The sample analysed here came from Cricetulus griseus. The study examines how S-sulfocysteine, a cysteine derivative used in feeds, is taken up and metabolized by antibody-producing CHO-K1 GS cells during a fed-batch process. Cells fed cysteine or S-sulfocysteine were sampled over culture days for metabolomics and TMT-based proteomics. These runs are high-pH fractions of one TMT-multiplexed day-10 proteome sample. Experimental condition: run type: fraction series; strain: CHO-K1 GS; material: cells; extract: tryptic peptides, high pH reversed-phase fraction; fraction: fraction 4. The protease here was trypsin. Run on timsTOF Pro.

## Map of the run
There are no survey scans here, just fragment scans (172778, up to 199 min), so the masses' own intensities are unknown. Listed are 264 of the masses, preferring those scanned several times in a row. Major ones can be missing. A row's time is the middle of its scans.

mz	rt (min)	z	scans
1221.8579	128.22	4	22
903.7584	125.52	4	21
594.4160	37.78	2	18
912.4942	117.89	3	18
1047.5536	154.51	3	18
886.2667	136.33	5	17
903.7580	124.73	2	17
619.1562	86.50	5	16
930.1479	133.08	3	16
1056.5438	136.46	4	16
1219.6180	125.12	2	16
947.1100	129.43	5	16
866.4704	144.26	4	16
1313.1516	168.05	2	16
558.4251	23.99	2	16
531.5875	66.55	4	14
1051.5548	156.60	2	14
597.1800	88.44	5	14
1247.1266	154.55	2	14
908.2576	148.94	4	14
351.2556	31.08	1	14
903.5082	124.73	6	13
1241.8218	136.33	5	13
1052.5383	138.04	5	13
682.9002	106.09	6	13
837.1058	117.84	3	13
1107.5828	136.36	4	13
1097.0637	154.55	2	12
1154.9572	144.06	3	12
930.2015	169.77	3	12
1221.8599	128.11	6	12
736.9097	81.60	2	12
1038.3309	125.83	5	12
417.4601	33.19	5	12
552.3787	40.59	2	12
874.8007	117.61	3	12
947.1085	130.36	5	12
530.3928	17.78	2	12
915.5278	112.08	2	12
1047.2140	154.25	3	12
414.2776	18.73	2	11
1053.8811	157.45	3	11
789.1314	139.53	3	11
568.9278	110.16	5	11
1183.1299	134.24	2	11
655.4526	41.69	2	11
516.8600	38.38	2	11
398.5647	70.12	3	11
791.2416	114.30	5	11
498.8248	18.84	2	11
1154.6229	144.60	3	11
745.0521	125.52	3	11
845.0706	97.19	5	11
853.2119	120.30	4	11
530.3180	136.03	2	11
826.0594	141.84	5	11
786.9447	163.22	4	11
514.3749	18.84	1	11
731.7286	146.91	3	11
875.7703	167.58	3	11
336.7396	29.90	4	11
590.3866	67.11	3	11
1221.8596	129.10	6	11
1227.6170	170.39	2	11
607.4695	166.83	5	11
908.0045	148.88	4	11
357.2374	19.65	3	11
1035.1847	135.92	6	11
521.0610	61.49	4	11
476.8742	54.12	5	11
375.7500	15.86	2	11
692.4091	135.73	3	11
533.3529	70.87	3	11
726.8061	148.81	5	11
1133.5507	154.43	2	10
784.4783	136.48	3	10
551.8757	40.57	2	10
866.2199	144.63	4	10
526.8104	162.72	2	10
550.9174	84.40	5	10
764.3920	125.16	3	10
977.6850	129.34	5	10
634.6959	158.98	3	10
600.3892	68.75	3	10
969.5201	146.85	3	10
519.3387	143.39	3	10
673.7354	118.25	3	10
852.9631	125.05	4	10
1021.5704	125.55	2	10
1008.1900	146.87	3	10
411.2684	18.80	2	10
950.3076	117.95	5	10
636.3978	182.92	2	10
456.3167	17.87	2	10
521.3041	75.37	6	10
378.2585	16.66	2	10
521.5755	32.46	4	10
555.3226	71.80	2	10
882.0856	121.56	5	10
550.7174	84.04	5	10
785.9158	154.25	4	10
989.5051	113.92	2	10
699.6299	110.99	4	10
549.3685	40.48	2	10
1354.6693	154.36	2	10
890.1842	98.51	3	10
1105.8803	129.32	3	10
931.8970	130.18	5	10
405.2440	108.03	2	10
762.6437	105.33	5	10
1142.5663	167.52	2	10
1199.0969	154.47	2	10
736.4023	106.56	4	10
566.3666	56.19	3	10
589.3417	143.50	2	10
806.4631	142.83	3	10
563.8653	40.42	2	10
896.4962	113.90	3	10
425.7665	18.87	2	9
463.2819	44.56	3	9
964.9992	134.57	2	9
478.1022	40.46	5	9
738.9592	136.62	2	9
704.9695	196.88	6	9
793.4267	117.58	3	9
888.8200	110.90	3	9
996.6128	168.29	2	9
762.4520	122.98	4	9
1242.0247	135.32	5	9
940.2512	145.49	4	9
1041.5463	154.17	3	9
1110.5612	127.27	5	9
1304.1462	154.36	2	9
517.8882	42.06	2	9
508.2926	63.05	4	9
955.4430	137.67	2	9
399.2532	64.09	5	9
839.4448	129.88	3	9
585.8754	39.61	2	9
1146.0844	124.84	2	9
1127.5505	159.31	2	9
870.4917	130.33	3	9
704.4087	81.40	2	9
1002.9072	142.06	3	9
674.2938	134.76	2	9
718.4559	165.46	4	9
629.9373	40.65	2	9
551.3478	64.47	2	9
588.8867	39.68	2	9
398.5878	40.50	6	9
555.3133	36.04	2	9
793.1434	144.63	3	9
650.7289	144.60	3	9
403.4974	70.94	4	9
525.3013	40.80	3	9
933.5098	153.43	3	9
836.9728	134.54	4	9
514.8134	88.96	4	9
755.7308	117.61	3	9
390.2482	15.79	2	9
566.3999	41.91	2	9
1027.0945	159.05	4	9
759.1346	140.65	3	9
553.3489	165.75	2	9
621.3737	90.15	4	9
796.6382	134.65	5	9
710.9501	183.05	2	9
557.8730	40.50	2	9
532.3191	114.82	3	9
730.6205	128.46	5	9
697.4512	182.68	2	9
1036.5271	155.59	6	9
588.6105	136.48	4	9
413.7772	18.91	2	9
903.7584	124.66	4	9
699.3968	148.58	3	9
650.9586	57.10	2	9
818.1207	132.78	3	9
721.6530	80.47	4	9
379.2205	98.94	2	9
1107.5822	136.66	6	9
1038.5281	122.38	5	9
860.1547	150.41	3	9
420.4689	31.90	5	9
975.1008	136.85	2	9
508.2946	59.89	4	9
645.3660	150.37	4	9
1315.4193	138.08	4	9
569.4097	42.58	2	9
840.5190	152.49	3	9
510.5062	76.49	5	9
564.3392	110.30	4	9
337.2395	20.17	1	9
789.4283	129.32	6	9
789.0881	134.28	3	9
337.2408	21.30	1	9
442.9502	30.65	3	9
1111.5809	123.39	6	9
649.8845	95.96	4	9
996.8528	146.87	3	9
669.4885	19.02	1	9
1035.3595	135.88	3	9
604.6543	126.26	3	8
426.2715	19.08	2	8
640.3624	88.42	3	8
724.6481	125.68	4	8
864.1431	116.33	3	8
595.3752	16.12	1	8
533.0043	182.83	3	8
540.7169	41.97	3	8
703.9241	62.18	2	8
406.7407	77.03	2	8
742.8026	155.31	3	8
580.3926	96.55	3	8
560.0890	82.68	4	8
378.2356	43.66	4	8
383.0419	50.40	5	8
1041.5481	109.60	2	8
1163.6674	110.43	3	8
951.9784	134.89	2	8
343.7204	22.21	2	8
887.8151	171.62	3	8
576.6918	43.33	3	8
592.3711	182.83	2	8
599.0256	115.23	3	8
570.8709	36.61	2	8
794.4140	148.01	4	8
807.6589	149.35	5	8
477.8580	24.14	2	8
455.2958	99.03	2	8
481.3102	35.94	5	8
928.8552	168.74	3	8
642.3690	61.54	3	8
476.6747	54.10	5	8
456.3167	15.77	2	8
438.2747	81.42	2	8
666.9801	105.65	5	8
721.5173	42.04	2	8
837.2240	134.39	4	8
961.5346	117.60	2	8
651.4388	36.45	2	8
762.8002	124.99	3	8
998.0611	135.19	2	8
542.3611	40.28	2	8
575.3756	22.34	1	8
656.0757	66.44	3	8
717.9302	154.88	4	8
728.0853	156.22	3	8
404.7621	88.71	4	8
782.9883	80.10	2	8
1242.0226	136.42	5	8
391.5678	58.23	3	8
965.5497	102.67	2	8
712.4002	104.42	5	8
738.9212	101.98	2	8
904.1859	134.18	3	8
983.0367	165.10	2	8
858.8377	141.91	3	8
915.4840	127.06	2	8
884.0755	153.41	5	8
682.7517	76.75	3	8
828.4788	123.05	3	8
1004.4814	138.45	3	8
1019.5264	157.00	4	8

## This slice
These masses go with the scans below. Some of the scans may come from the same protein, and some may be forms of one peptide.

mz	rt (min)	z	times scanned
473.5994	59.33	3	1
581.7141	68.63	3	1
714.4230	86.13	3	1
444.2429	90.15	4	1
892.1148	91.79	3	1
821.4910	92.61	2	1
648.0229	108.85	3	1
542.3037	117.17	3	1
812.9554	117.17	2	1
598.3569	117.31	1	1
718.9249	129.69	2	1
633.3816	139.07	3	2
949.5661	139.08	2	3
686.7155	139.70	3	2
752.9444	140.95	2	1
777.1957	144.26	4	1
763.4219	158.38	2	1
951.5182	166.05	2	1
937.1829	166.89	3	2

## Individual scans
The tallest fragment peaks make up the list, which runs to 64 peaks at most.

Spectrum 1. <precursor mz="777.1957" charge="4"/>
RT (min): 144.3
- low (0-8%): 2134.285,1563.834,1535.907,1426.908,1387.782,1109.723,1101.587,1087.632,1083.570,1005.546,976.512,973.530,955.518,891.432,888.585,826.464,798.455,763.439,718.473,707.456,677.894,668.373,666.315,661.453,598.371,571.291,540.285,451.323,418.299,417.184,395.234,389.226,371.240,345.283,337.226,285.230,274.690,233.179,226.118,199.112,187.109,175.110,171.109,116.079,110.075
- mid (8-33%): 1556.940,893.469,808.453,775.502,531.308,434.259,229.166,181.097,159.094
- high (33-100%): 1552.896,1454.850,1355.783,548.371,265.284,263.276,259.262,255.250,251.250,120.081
Hits: {"(+304.21)-EPPPTFQPQPQQSPQLLLGGLPK(+304.21)": "99%"}
Protein: Laminin subunit alpha-5 (Lama5, G3HGW6)
Matched peaks: 120.081: imm(F); 274.690: y2++; 434.259: b1; 451.323: y1; 531.308: b2; 548.371: y2; 661.453: y3; 718.473: y4; 775.502: y5; 808.453: b5-H2O; 826.464: b5; 888.585: y6; 955.518: b6-H2O; 973.530: b6; 1083.570: b7-H2O; 1101.587: b7; 1426.908: y11

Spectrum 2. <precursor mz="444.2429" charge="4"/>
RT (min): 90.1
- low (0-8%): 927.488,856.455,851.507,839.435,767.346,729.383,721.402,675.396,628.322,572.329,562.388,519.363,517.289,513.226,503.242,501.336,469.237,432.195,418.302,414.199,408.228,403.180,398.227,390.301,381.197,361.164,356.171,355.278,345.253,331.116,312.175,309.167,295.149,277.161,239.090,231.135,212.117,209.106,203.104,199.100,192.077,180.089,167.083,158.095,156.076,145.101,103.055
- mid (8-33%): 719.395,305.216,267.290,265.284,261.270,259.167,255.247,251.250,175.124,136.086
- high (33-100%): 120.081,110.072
Hits: {"(+304.21)-LTAEQAHFFLHR": "90%"}
Protein: Laminin subunit alpha-5 (Lama5, G3HGW6)
Matched peaks: 110.072: imm(H); 120.081: imm(F); 158.095: y1-NH3; 295.149: y2-NH3; 305.216: whole tag; 312.175: y2; 356.171: int(AHF); 390.301: a1; 408.228: y3-NH3; 418.302: b1; 501.336: b2-H2O; 503.242: int(AHFF); 562.388: a3; 572.329: y4; 628.322: y10++; 719.395: y5; 839.435: y6-NH3; 856.455: y6; 927.488: y7

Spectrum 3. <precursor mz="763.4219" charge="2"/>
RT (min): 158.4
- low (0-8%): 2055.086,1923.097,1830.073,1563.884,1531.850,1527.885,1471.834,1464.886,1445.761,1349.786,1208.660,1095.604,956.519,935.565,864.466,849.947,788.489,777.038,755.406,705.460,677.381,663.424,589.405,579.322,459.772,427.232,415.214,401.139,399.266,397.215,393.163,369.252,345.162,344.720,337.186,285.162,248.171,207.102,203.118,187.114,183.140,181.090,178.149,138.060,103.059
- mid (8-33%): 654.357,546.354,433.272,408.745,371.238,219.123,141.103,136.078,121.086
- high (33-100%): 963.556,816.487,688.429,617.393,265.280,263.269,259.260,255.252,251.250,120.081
Hits: {"(+304.21)-QLAAQFMNVSL": "99%"}
Protein: BH3-interacting domain death agonist (A0A8C2QKZ7)
Matched peaks: 120.081: imm(F); 121.086: imm(F) iso1; 415.214: y4-NH3; 433.272: b1; 546.354: b2; 617.393: b3; 688.429: b4; 788.489: a5; 816.487: b5; 935.565: a6; 963.556: b6

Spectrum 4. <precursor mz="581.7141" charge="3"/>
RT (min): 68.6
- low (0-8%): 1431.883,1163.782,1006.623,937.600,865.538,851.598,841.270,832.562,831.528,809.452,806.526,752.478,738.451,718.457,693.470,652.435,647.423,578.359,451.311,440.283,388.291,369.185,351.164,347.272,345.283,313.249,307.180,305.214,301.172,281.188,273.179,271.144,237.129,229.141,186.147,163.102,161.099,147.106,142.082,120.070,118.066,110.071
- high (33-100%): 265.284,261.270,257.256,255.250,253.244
Hits: {"(+304.21)-K(+304.21)AALTQAK(+304.21)": "90%"}
Protein: Splicing factor 45 (Rbm17, G3GR69)
Matched peaks: 305.214: whole tag; 451.311: y1; 851.598: a3; 1006.623: y7

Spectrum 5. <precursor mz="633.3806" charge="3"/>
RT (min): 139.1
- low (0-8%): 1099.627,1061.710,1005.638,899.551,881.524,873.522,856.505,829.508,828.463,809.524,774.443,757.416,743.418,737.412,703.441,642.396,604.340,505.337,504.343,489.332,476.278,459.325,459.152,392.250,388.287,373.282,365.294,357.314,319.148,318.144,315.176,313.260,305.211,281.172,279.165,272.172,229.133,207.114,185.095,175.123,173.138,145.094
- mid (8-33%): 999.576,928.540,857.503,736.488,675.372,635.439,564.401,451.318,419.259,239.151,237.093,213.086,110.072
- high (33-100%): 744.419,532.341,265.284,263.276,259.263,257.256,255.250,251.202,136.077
Hits: {"(+304.21)-NLPDLAAYTALK(+304.21)": "99%"}
Protein: Laminin subunit alpha-5 (Lama5, G3HGW6)
Matched peaks: 136.077: imm(Y); 305.211: whole tag; 419.259: b1; 451.318: y1; 504.343: a2; 532.341: b2; 564.401: y2; 635.439: y3; 736.488: y4; 744.419: b4; 829.508: a5; 857.503: b5; 899.551: y5; 928.540: b6; 999.576: b7

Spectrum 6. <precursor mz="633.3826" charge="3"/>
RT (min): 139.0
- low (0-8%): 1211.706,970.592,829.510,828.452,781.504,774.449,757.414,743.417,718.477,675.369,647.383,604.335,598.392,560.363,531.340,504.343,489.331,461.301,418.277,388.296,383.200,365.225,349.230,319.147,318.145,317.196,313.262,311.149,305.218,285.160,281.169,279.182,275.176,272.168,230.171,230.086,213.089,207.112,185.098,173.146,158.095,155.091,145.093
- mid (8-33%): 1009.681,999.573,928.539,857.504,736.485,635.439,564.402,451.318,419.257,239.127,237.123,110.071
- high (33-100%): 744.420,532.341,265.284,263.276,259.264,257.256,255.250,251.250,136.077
The same precursor as scan 5 and at about the same time. Recurring here: scan 5's b4, b5, b6, b7, y1, y2, y3 and y4.
Hits: {"(+304.21)-NLPDLAAYTALK(+304.21)": "99%"}
Protein: Laminin subunit alpha-5 (Lama5, G3HGW6)
Matched peaks: 136.077: imm(Y); 419.257: b1; 451.318: y1; 504.343: a2; 532.341: b2; 564.402: y2; 635.439: y3; 718.477: y4-H2O; 736.485: y4; 744.420: b4; 829.510: a5; 857.504: b5; 928.539: b6; 970.592: y6; 999.573: b7

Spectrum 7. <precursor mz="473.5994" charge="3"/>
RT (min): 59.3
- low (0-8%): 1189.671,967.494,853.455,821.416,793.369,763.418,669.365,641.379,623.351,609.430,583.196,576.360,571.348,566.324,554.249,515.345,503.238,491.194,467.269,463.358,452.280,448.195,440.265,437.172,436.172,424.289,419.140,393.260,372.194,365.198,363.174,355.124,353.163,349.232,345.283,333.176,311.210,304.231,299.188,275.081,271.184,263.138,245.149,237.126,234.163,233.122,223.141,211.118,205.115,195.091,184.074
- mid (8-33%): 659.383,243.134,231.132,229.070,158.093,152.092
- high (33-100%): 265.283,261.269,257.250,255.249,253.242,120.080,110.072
Hits: {"(+304.21)-FNGHSGVQLR": "85%", "something unlisted": "15%"}
Protein: Laminin subunit alpha-5 (Lama5, G3HGW6)
Matched peaks: 110.072: imm(H); 120.080: imm(F); 158.093: y1-NH3; 372.194: b4-NH3++; 424.289: a1; 452.280: b1; 566.324: b2; 623.351: b3; 641.379: y6-H2O; 659.383: y6; 853.455: y8; 967.494: y9

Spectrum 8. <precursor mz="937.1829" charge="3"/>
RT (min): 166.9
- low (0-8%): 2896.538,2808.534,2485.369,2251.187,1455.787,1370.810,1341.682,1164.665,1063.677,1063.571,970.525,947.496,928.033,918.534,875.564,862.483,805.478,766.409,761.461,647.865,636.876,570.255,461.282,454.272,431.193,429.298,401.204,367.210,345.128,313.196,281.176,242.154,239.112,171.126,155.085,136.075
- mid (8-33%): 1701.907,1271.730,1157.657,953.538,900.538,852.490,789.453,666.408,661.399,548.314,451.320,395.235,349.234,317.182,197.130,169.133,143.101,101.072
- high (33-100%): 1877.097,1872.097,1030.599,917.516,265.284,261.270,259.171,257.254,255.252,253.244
Hits: {"(+304.21)-WGLQQIQLVVDGSQTWSQK(+304.21)": "99%"}
Protein: Laminin subunit alpha-5 (Lama5, G3HGW6)
Matched peaks: 101.072: imm(Q); 451.320: y1; 548.314: b2; 661.399: b3; 666.408: y3; 761.461: a4; 789.453: b4; 852.490: y4; 917.516: b5; 953.538: y5; 1030.599: b6; 1370.810: b9

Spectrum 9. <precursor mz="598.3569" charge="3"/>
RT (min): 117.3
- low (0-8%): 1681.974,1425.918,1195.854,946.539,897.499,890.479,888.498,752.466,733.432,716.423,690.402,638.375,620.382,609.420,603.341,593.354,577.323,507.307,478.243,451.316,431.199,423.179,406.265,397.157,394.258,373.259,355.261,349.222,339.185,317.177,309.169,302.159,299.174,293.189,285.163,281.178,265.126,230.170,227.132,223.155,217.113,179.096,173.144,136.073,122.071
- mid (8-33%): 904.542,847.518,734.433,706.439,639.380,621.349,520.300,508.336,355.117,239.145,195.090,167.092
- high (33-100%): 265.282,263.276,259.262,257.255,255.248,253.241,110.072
Hits: {"(+304.21)-TNTLLGHLMGK(+304.21)": "99%"}
Protein: Laminin subunit alpha-5 (Lama5, G3HGW6)
Matched peaks: 110.072: imm(H); 406.265: b1; 451.316: y1; 508.336: y2; 520.300: b2; 593.354: a3; 603.341: b3-H2O; 621.349: b3; 639.380: y3; 706.439: a4; 716.423: b4-H2O; 734.433: b4; 752.466: y4; 847.518: b5; 904.542: b6; 946.539: y6

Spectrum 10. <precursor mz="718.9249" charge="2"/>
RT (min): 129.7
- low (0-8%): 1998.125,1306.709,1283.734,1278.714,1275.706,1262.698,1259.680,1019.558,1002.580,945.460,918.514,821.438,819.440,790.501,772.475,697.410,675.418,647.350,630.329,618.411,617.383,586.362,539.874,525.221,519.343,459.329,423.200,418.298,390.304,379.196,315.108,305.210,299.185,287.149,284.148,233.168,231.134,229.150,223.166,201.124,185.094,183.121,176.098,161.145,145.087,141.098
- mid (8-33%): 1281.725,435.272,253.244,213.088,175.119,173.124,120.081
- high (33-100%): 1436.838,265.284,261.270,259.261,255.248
Hits: {"(+304.21)-LTVTAPDLFR": "99%"}
Protein: Laminin subunit alpha-5 (Lama5, G3HGW6)
Matched peaks: 120.081: imm(F); 175.119: y1; 390.304: a1; 418.298: b1; 435.272: y3; 519.343: b2; 618.411: b3; 630.329: y5-NH3; 647.350: y5; 790.501: b5; 819.440: y7; 918.514: y8; 1002.580: b7; 1019.558: y9; 1436.838: parent

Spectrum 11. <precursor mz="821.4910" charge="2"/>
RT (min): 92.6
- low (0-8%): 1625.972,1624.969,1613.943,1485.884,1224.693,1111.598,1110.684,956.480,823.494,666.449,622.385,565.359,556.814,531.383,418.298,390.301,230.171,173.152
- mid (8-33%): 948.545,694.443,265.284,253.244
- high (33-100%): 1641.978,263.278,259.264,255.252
Hits: {"(+304.21)-ILYPTQGGGK(+304.21)": "90%"}
Protein: Macrosialin (Cd68, A0A9J7GCJ5)
Matched peaks: 390.301: a1; 418.298: b1; 531.383: b2; 565.359: y3; 622.385: y4; 666.449: a3; 694.443: b3; 948.545: y7; 1111.598: y8; 1224.693: y9; 1641.978: parent

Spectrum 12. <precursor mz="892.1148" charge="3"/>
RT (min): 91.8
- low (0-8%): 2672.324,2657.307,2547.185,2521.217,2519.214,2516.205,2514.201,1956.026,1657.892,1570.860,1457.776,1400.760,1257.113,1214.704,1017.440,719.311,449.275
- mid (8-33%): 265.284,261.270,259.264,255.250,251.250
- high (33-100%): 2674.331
Hits: {"(+304.21)-C(+57.02)K(+304.21)PGYWGLSPSNPEGC(+57.02)TR": "90%"}
Protein: Laminin subunit alpha-5 (Lama5, G3HGW6)
Matched peaks: 449.275: b2++; 719.311: y6; 1017.440: y9; 1400.760: b6; 1457.776: b7; 1570.860: b8; 1657.892: b9; 1956.026: b12; 2674.331: parent

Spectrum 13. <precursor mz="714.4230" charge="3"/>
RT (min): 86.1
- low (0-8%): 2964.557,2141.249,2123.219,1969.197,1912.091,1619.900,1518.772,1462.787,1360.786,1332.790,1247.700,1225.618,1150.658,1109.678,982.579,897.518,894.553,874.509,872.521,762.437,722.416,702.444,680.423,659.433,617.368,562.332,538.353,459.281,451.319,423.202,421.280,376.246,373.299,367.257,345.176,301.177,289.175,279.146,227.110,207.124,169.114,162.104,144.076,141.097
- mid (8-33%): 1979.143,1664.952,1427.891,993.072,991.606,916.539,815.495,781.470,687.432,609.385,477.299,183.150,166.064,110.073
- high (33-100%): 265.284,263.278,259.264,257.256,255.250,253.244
Hits: {"(+304.21)-ATPLQTPHPLTAASK(+304.21)": "99%"}
Protein: Laminin subunit alpha-5 (Lama5, G3HGW6)
Matched peaks: 110.073: imm(H); 376.246: b1; 451.319: y1; 459.281: b2-H2O; 477.299: b2; 538.353: y2; 609.385: y3; 680.423: y4; 687.432: b4; 722.416: b11-H2O++; 781.470: y5; 815.495: b5; 874.509: y14-H2O++; 894.553: y6; 916.539: b6; 991.606: y7; 1150.658: b8; 1247.700: b9; 1332.790: a10; 1360.786: b10; 1664.952: y13; 2141.249: parent

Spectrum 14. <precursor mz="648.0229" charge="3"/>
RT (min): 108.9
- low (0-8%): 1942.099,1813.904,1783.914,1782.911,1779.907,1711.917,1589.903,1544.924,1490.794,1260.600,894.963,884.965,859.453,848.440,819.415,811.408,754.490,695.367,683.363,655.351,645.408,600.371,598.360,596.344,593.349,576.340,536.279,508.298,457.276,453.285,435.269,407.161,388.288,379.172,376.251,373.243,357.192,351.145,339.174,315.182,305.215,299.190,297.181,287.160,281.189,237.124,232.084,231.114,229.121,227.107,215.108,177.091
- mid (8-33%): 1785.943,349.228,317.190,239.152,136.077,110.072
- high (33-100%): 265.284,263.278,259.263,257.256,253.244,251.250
Hits: {"(+304.21)-AC(+57.02)FYNLDK(+304.21)FR": "90%"}
Protein: Splicing factor 45 (Rbm17, G3GR69)
Matched peaks: 136.077: imm(Y); 305.215: whole tag; 376.251: b1; 435.269: y4++; 536.279: b2; 655.351: a3; 683.363: b3; 695.367: y8-NH3++; 754.490: y3

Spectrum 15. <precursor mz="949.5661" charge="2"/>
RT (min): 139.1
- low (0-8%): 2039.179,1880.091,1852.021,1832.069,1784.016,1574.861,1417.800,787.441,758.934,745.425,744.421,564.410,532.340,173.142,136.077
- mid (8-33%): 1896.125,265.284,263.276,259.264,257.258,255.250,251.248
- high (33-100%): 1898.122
The same neutral mass as scan 5, in a different charge state and at about the same time. The peaks in common include that scan's b2, b4 and y2.
Hits: {"(+304.21)-NLPDLAAYTALK(+304.21)": "90%"}
Protein: Laminin subunit alpha-5 (Lama5, G3HGW6)
Matched peaks: 136.077: imm(Y); 532.340: b2; 564.410: y2; 744.421: b4; 1898.122: parent

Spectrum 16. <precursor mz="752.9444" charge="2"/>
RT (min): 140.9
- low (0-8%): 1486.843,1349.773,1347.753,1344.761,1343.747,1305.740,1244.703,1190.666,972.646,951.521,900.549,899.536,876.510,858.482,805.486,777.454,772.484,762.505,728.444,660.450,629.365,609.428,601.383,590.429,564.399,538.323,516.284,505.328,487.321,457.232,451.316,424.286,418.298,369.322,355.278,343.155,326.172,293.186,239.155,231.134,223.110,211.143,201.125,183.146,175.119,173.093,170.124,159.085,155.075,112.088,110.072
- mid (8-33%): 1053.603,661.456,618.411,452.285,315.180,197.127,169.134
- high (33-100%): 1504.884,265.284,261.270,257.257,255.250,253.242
Hits: {"(+304.21)-FPVEVLINGGR": "90%"}
Protein: Laminin subunit alpha-5 (Lama5, G3HGW6)
Matched peaks: 112.088: imm(R-NH3); 175.119: y1; 424.286: a1; 452.285: b1; 516.284: y5; 629.365: y6; 728.444: y7; 777.454: b4; 876.510: b5; 1053.603: y10; 1504.884: parent

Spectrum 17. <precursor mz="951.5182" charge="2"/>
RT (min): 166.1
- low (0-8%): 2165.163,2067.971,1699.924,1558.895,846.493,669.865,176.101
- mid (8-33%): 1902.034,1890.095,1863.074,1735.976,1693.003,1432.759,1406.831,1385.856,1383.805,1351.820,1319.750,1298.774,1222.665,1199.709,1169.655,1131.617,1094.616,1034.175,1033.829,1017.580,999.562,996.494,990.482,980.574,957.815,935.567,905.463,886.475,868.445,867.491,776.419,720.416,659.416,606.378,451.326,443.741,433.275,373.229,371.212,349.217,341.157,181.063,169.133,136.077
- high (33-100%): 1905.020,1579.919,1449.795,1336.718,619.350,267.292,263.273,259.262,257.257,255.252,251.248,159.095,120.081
Hits: {"(+304.21)-TTVNFINQNLFTSV": "99%"}
Protein: BH3-interacting domain death agonist (A0A8C2QKZ7)
Matched peaks: 120.081: imm(F); 606.378: b3; 720.416: b4; 867.491: b5; 980.574: b6; 1094.616: b7; 1222.665: b8; 1336.718: b9; 1449.795: b10; 1902.034: parent

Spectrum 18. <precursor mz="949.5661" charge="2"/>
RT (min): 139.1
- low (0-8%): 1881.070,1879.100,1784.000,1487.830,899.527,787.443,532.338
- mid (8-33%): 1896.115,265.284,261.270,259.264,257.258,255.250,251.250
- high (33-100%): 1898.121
Hits: {"(+304.21)-NLPDLAAYTALK(+304.21)": "60%", "something unlisted": "40%"}
Protein: Laminin subunit alpha-5 (Lama5, G3HGW6), if the peptide is right
Matched peaks: 532.338: b2; 1898.121: parent

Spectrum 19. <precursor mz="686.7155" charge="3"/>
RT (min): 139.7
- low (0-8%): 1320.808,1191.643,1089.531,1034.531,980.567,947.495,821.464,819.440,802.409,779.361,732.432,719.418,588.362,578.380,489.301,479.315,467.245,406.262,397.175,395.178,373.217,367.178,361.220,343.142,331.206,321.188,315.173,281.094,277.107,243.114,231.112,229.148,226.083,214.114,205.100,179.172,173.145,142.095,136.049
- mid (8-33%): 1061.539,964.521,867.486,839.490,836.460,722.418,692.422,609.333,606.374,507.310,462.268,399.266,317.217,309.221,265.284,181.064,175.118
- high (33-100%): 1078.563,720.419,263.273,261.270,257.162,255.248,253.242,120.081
Relative to scan 17, the neutral mass is about 156.10 Da heavier. The peaks in common include scan 17's b3, b4, b5 and b6.
Hits: {"(+304.21)-TTVNFINQNLFTSVR": "99%"}
Protein: BH3-interacting domain death agonist (A0A8C2QKZ7)
Matched peaks: 120.081: imm(F); 175.118: y1; 257.162: y2-NH3; 361.220: y3; 406.262: b1; 462.268: y4; 479.315: a2; 489.301: b2-H2O; 507.310: b2; 578.380: a3; 588.362: b3-H2O; 606.374: b3; 609.333: y5; 692.422: a4; 720.419: b4; 722.418: y6; 819.440: y7-NH3; 836.460: y7; 839.490: a5; 867.486: b5; 947.495: y8-NH3; 964.521: y8; 980.567: b6; 1061.539: y9-NH3; 1078.563: y9; 1191.643: y10

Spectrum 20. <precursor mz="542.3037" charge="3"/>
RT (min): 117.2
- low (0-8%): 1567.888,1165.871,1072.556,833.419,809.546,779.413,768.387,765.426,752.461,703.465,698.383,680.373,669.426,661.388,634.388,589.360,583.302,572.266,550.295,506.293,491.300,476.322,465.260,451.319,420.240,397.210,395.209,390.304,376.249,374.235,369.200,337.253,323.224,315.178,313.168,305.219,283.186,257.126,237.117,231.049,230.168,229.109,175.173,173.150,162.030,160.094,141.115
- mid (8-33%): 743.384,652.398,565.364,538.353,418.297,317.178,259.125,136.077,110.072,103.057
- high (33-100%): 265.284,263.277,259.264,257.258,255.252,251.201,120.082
Hits: {"(+304.21)-LFSQFC(+57.02)SK(+304.21)": "98%"}
Protein: Protein-lysine N-trimethyltransferase SMYD5 (H671_8g19531, G3HYB5)
Matched peaks: 120.082: imm(F); 390.304: a1; 418.297: b1; 451.319: y1; 538.353: y2; 565.364: b2; 634.388: b3-H2O; 652.398: b3; 680.373: y3-H2O; 698.383: y3

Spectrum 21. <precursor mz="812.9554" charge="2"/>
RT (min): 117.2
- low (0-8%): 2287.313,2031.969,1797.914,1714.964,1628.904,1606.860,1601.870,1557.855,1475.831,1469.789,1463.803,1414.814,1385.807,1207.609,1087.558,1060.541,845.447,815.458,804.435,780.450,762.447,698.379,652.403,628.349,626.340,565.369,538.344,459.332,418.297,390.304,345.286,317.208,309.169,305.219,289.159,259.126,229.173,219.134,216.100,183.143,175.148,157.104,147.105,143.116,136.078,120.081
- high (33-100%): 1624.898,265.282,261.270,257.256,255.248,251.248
Same neutral mass as scan 20, at another charge and at about the same time. Shared peaks include that scan's b1, b2, b3, y2 and y3.
Hits: {"(+304.21)-LFSQFC(+57.02)SK(+304.21)": "90%"}
Protein: Protein-lysine N-trimethyltransferase SMYD5 (H671_8g19531, G3HYB5)
Matched peaks: 120.081: imm(F); 390.304: a1; 418.297: b1; 538.344: y2; 565.369: b2; 652.403: b3; 698.379: y3; 762.447: b4-H2O; 780.450: b4; 804.435: parent-NH3++; 845.447: y4; 1060.541: y6; 1087.558: b6; 1207.609: y7; 1624.898: parent

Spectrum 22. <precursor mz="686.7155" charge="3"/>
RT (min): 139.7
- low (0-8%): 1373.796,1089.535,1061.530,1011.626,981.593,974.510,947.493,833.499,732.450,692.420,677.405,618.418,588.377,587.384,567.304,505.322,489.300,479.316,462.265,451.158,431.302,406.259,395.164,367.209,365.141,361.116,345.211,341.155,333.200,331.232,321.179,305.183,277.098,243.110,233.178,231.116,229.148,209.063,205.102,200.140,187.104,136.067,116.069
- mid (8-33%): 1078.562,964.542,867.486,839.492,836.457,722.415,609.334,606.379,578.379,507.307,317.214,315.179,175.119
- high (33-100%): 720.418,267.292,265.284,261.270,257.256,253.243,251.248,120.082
The same precursor as scan 19 and at about the same time. Recurring here: that scan's b4, b5, y1, y4, y5, y6, y7 and y9.
Hits: {"(+304.21)-TTVNFINQNLFTSVR": "99%"}
Protein: BH3-interacting domain death agonist (A0A8C2QKZ7)
Matched peaks: 120.082: imm(F); 175.119: y1; 243.110: int(NQ); 406.259: b1; 462.265: y4; 479.316: a2; 489.300: b2-H2O; 507.307: b2; 578.379: a3; 606.379: b3; 609.334: y5; 692.420: a4; 720.418: b4; 722.415: y6; 836.457: y7; 839.492: a5; 867.486: b5; 947.493: y8-NH3; 1061.530: y9-NH3; 1078.562: y9

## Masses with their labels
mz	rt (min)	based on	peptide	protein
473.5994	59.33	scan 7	(+304.21)-FNGHSGVQLR	Lama5
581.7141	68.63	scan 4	(+304.21)-K(+304.21)AALTQAK(+304.21)	Rbm17
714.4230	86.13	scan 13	(+304.21)-ATPLQTPHPLTAASK(+304.21)	Lama5
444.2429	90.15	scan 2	(+304.21)-LTAEQAHFFLHR	Lama5
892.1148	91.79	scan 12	(+304.21)-C(+57.02)K(+304.21)PGYWGLSPSNPEGC(+57.02)TR	Lama5
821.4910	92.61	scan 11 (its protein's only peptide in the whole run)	(+304.21)-ILYPTQGGGK(+304.21)	Cd68 (rests on one peptide)
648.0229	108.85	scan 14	(+304.21)-AC(+57.02)FYNLDK(+304.21)FR	Rbm17
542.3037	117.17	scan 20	(+304.21)-LFSQFC(+57.02)SK(+304.21)	Protein-lysine N-trimethyltransferase SMYD5 (G3HYB5)
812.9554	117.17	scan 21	(+304.21)-LFSQFC(+57.02)SK(+304.21)	Protein-lysine N-trimethyltransferase SMYD5 (G3HYB5)
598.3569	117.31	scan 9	(+304.21)-TNTLLGHLMGK(+304.21)	Lama5
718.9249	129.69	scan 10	(+304.21)-LTVTAPDLFR	Lama5
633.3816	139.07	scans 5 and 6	(+304.21)-NLPDLAAYTALK(+304.21)	Lama5
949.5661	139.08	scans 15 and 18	(+304.21)-NLPDLAAYTALK(+304.21)	Lama5
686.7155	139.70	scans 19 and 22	(+304.21)-TTVNFINQNLFTSVR	BH3-interacting domain death agonist (A0A8C2QKZ7)
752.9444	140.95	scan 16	(+304.21)-FPVEVLINGGR	Lama5
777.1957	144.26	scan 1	(+304.21)-EPPPTFQPQPQQSPQLLLGGLPK(+304.21)	Lama5
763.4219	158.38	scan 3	(+304.21)-QLAAQFMNVSL	BH3-interacting domain death agonist (A0A8C2QKZ7)
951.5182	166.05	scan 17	(+304.21)-TTVNFINQNLFTSV	BH3-interacting domain death agonist (A0A8C2QKZ7)
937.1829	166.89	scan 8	(+304.21)-WGLQQIQLVVDGSQTWSQK(+304.21)	Lama5

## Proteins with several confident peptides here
- Scans 1, 2, 5, 6, 7, 8, 9, 10, 12, 13, 15 and 16: 10 peptides of Laminin subunit alpha-5 (Lama5, G3HGW6). These scans cover residues 273-283, 763-780, 925-934, 1180-1191, 1318-1328, 2741-2750, 2754-2765, 3015-3029, 3233-3255 and 3430-3448 of its 3735 residues. Scan 18 may belong here too.
- Scans 3, 17, 19 and 22: 3 peptides of BH3-interacting domain death agonist (A0A8C2QKZ7). These scans cover residues 103-113 and 168-182 of its 196 residues.
- Scans 4 and 14: 2 peptides of Splicing factor 45 (Rbm17, G3GR69). These scans cover residues 34-41 and 388-397 of its 405 residues.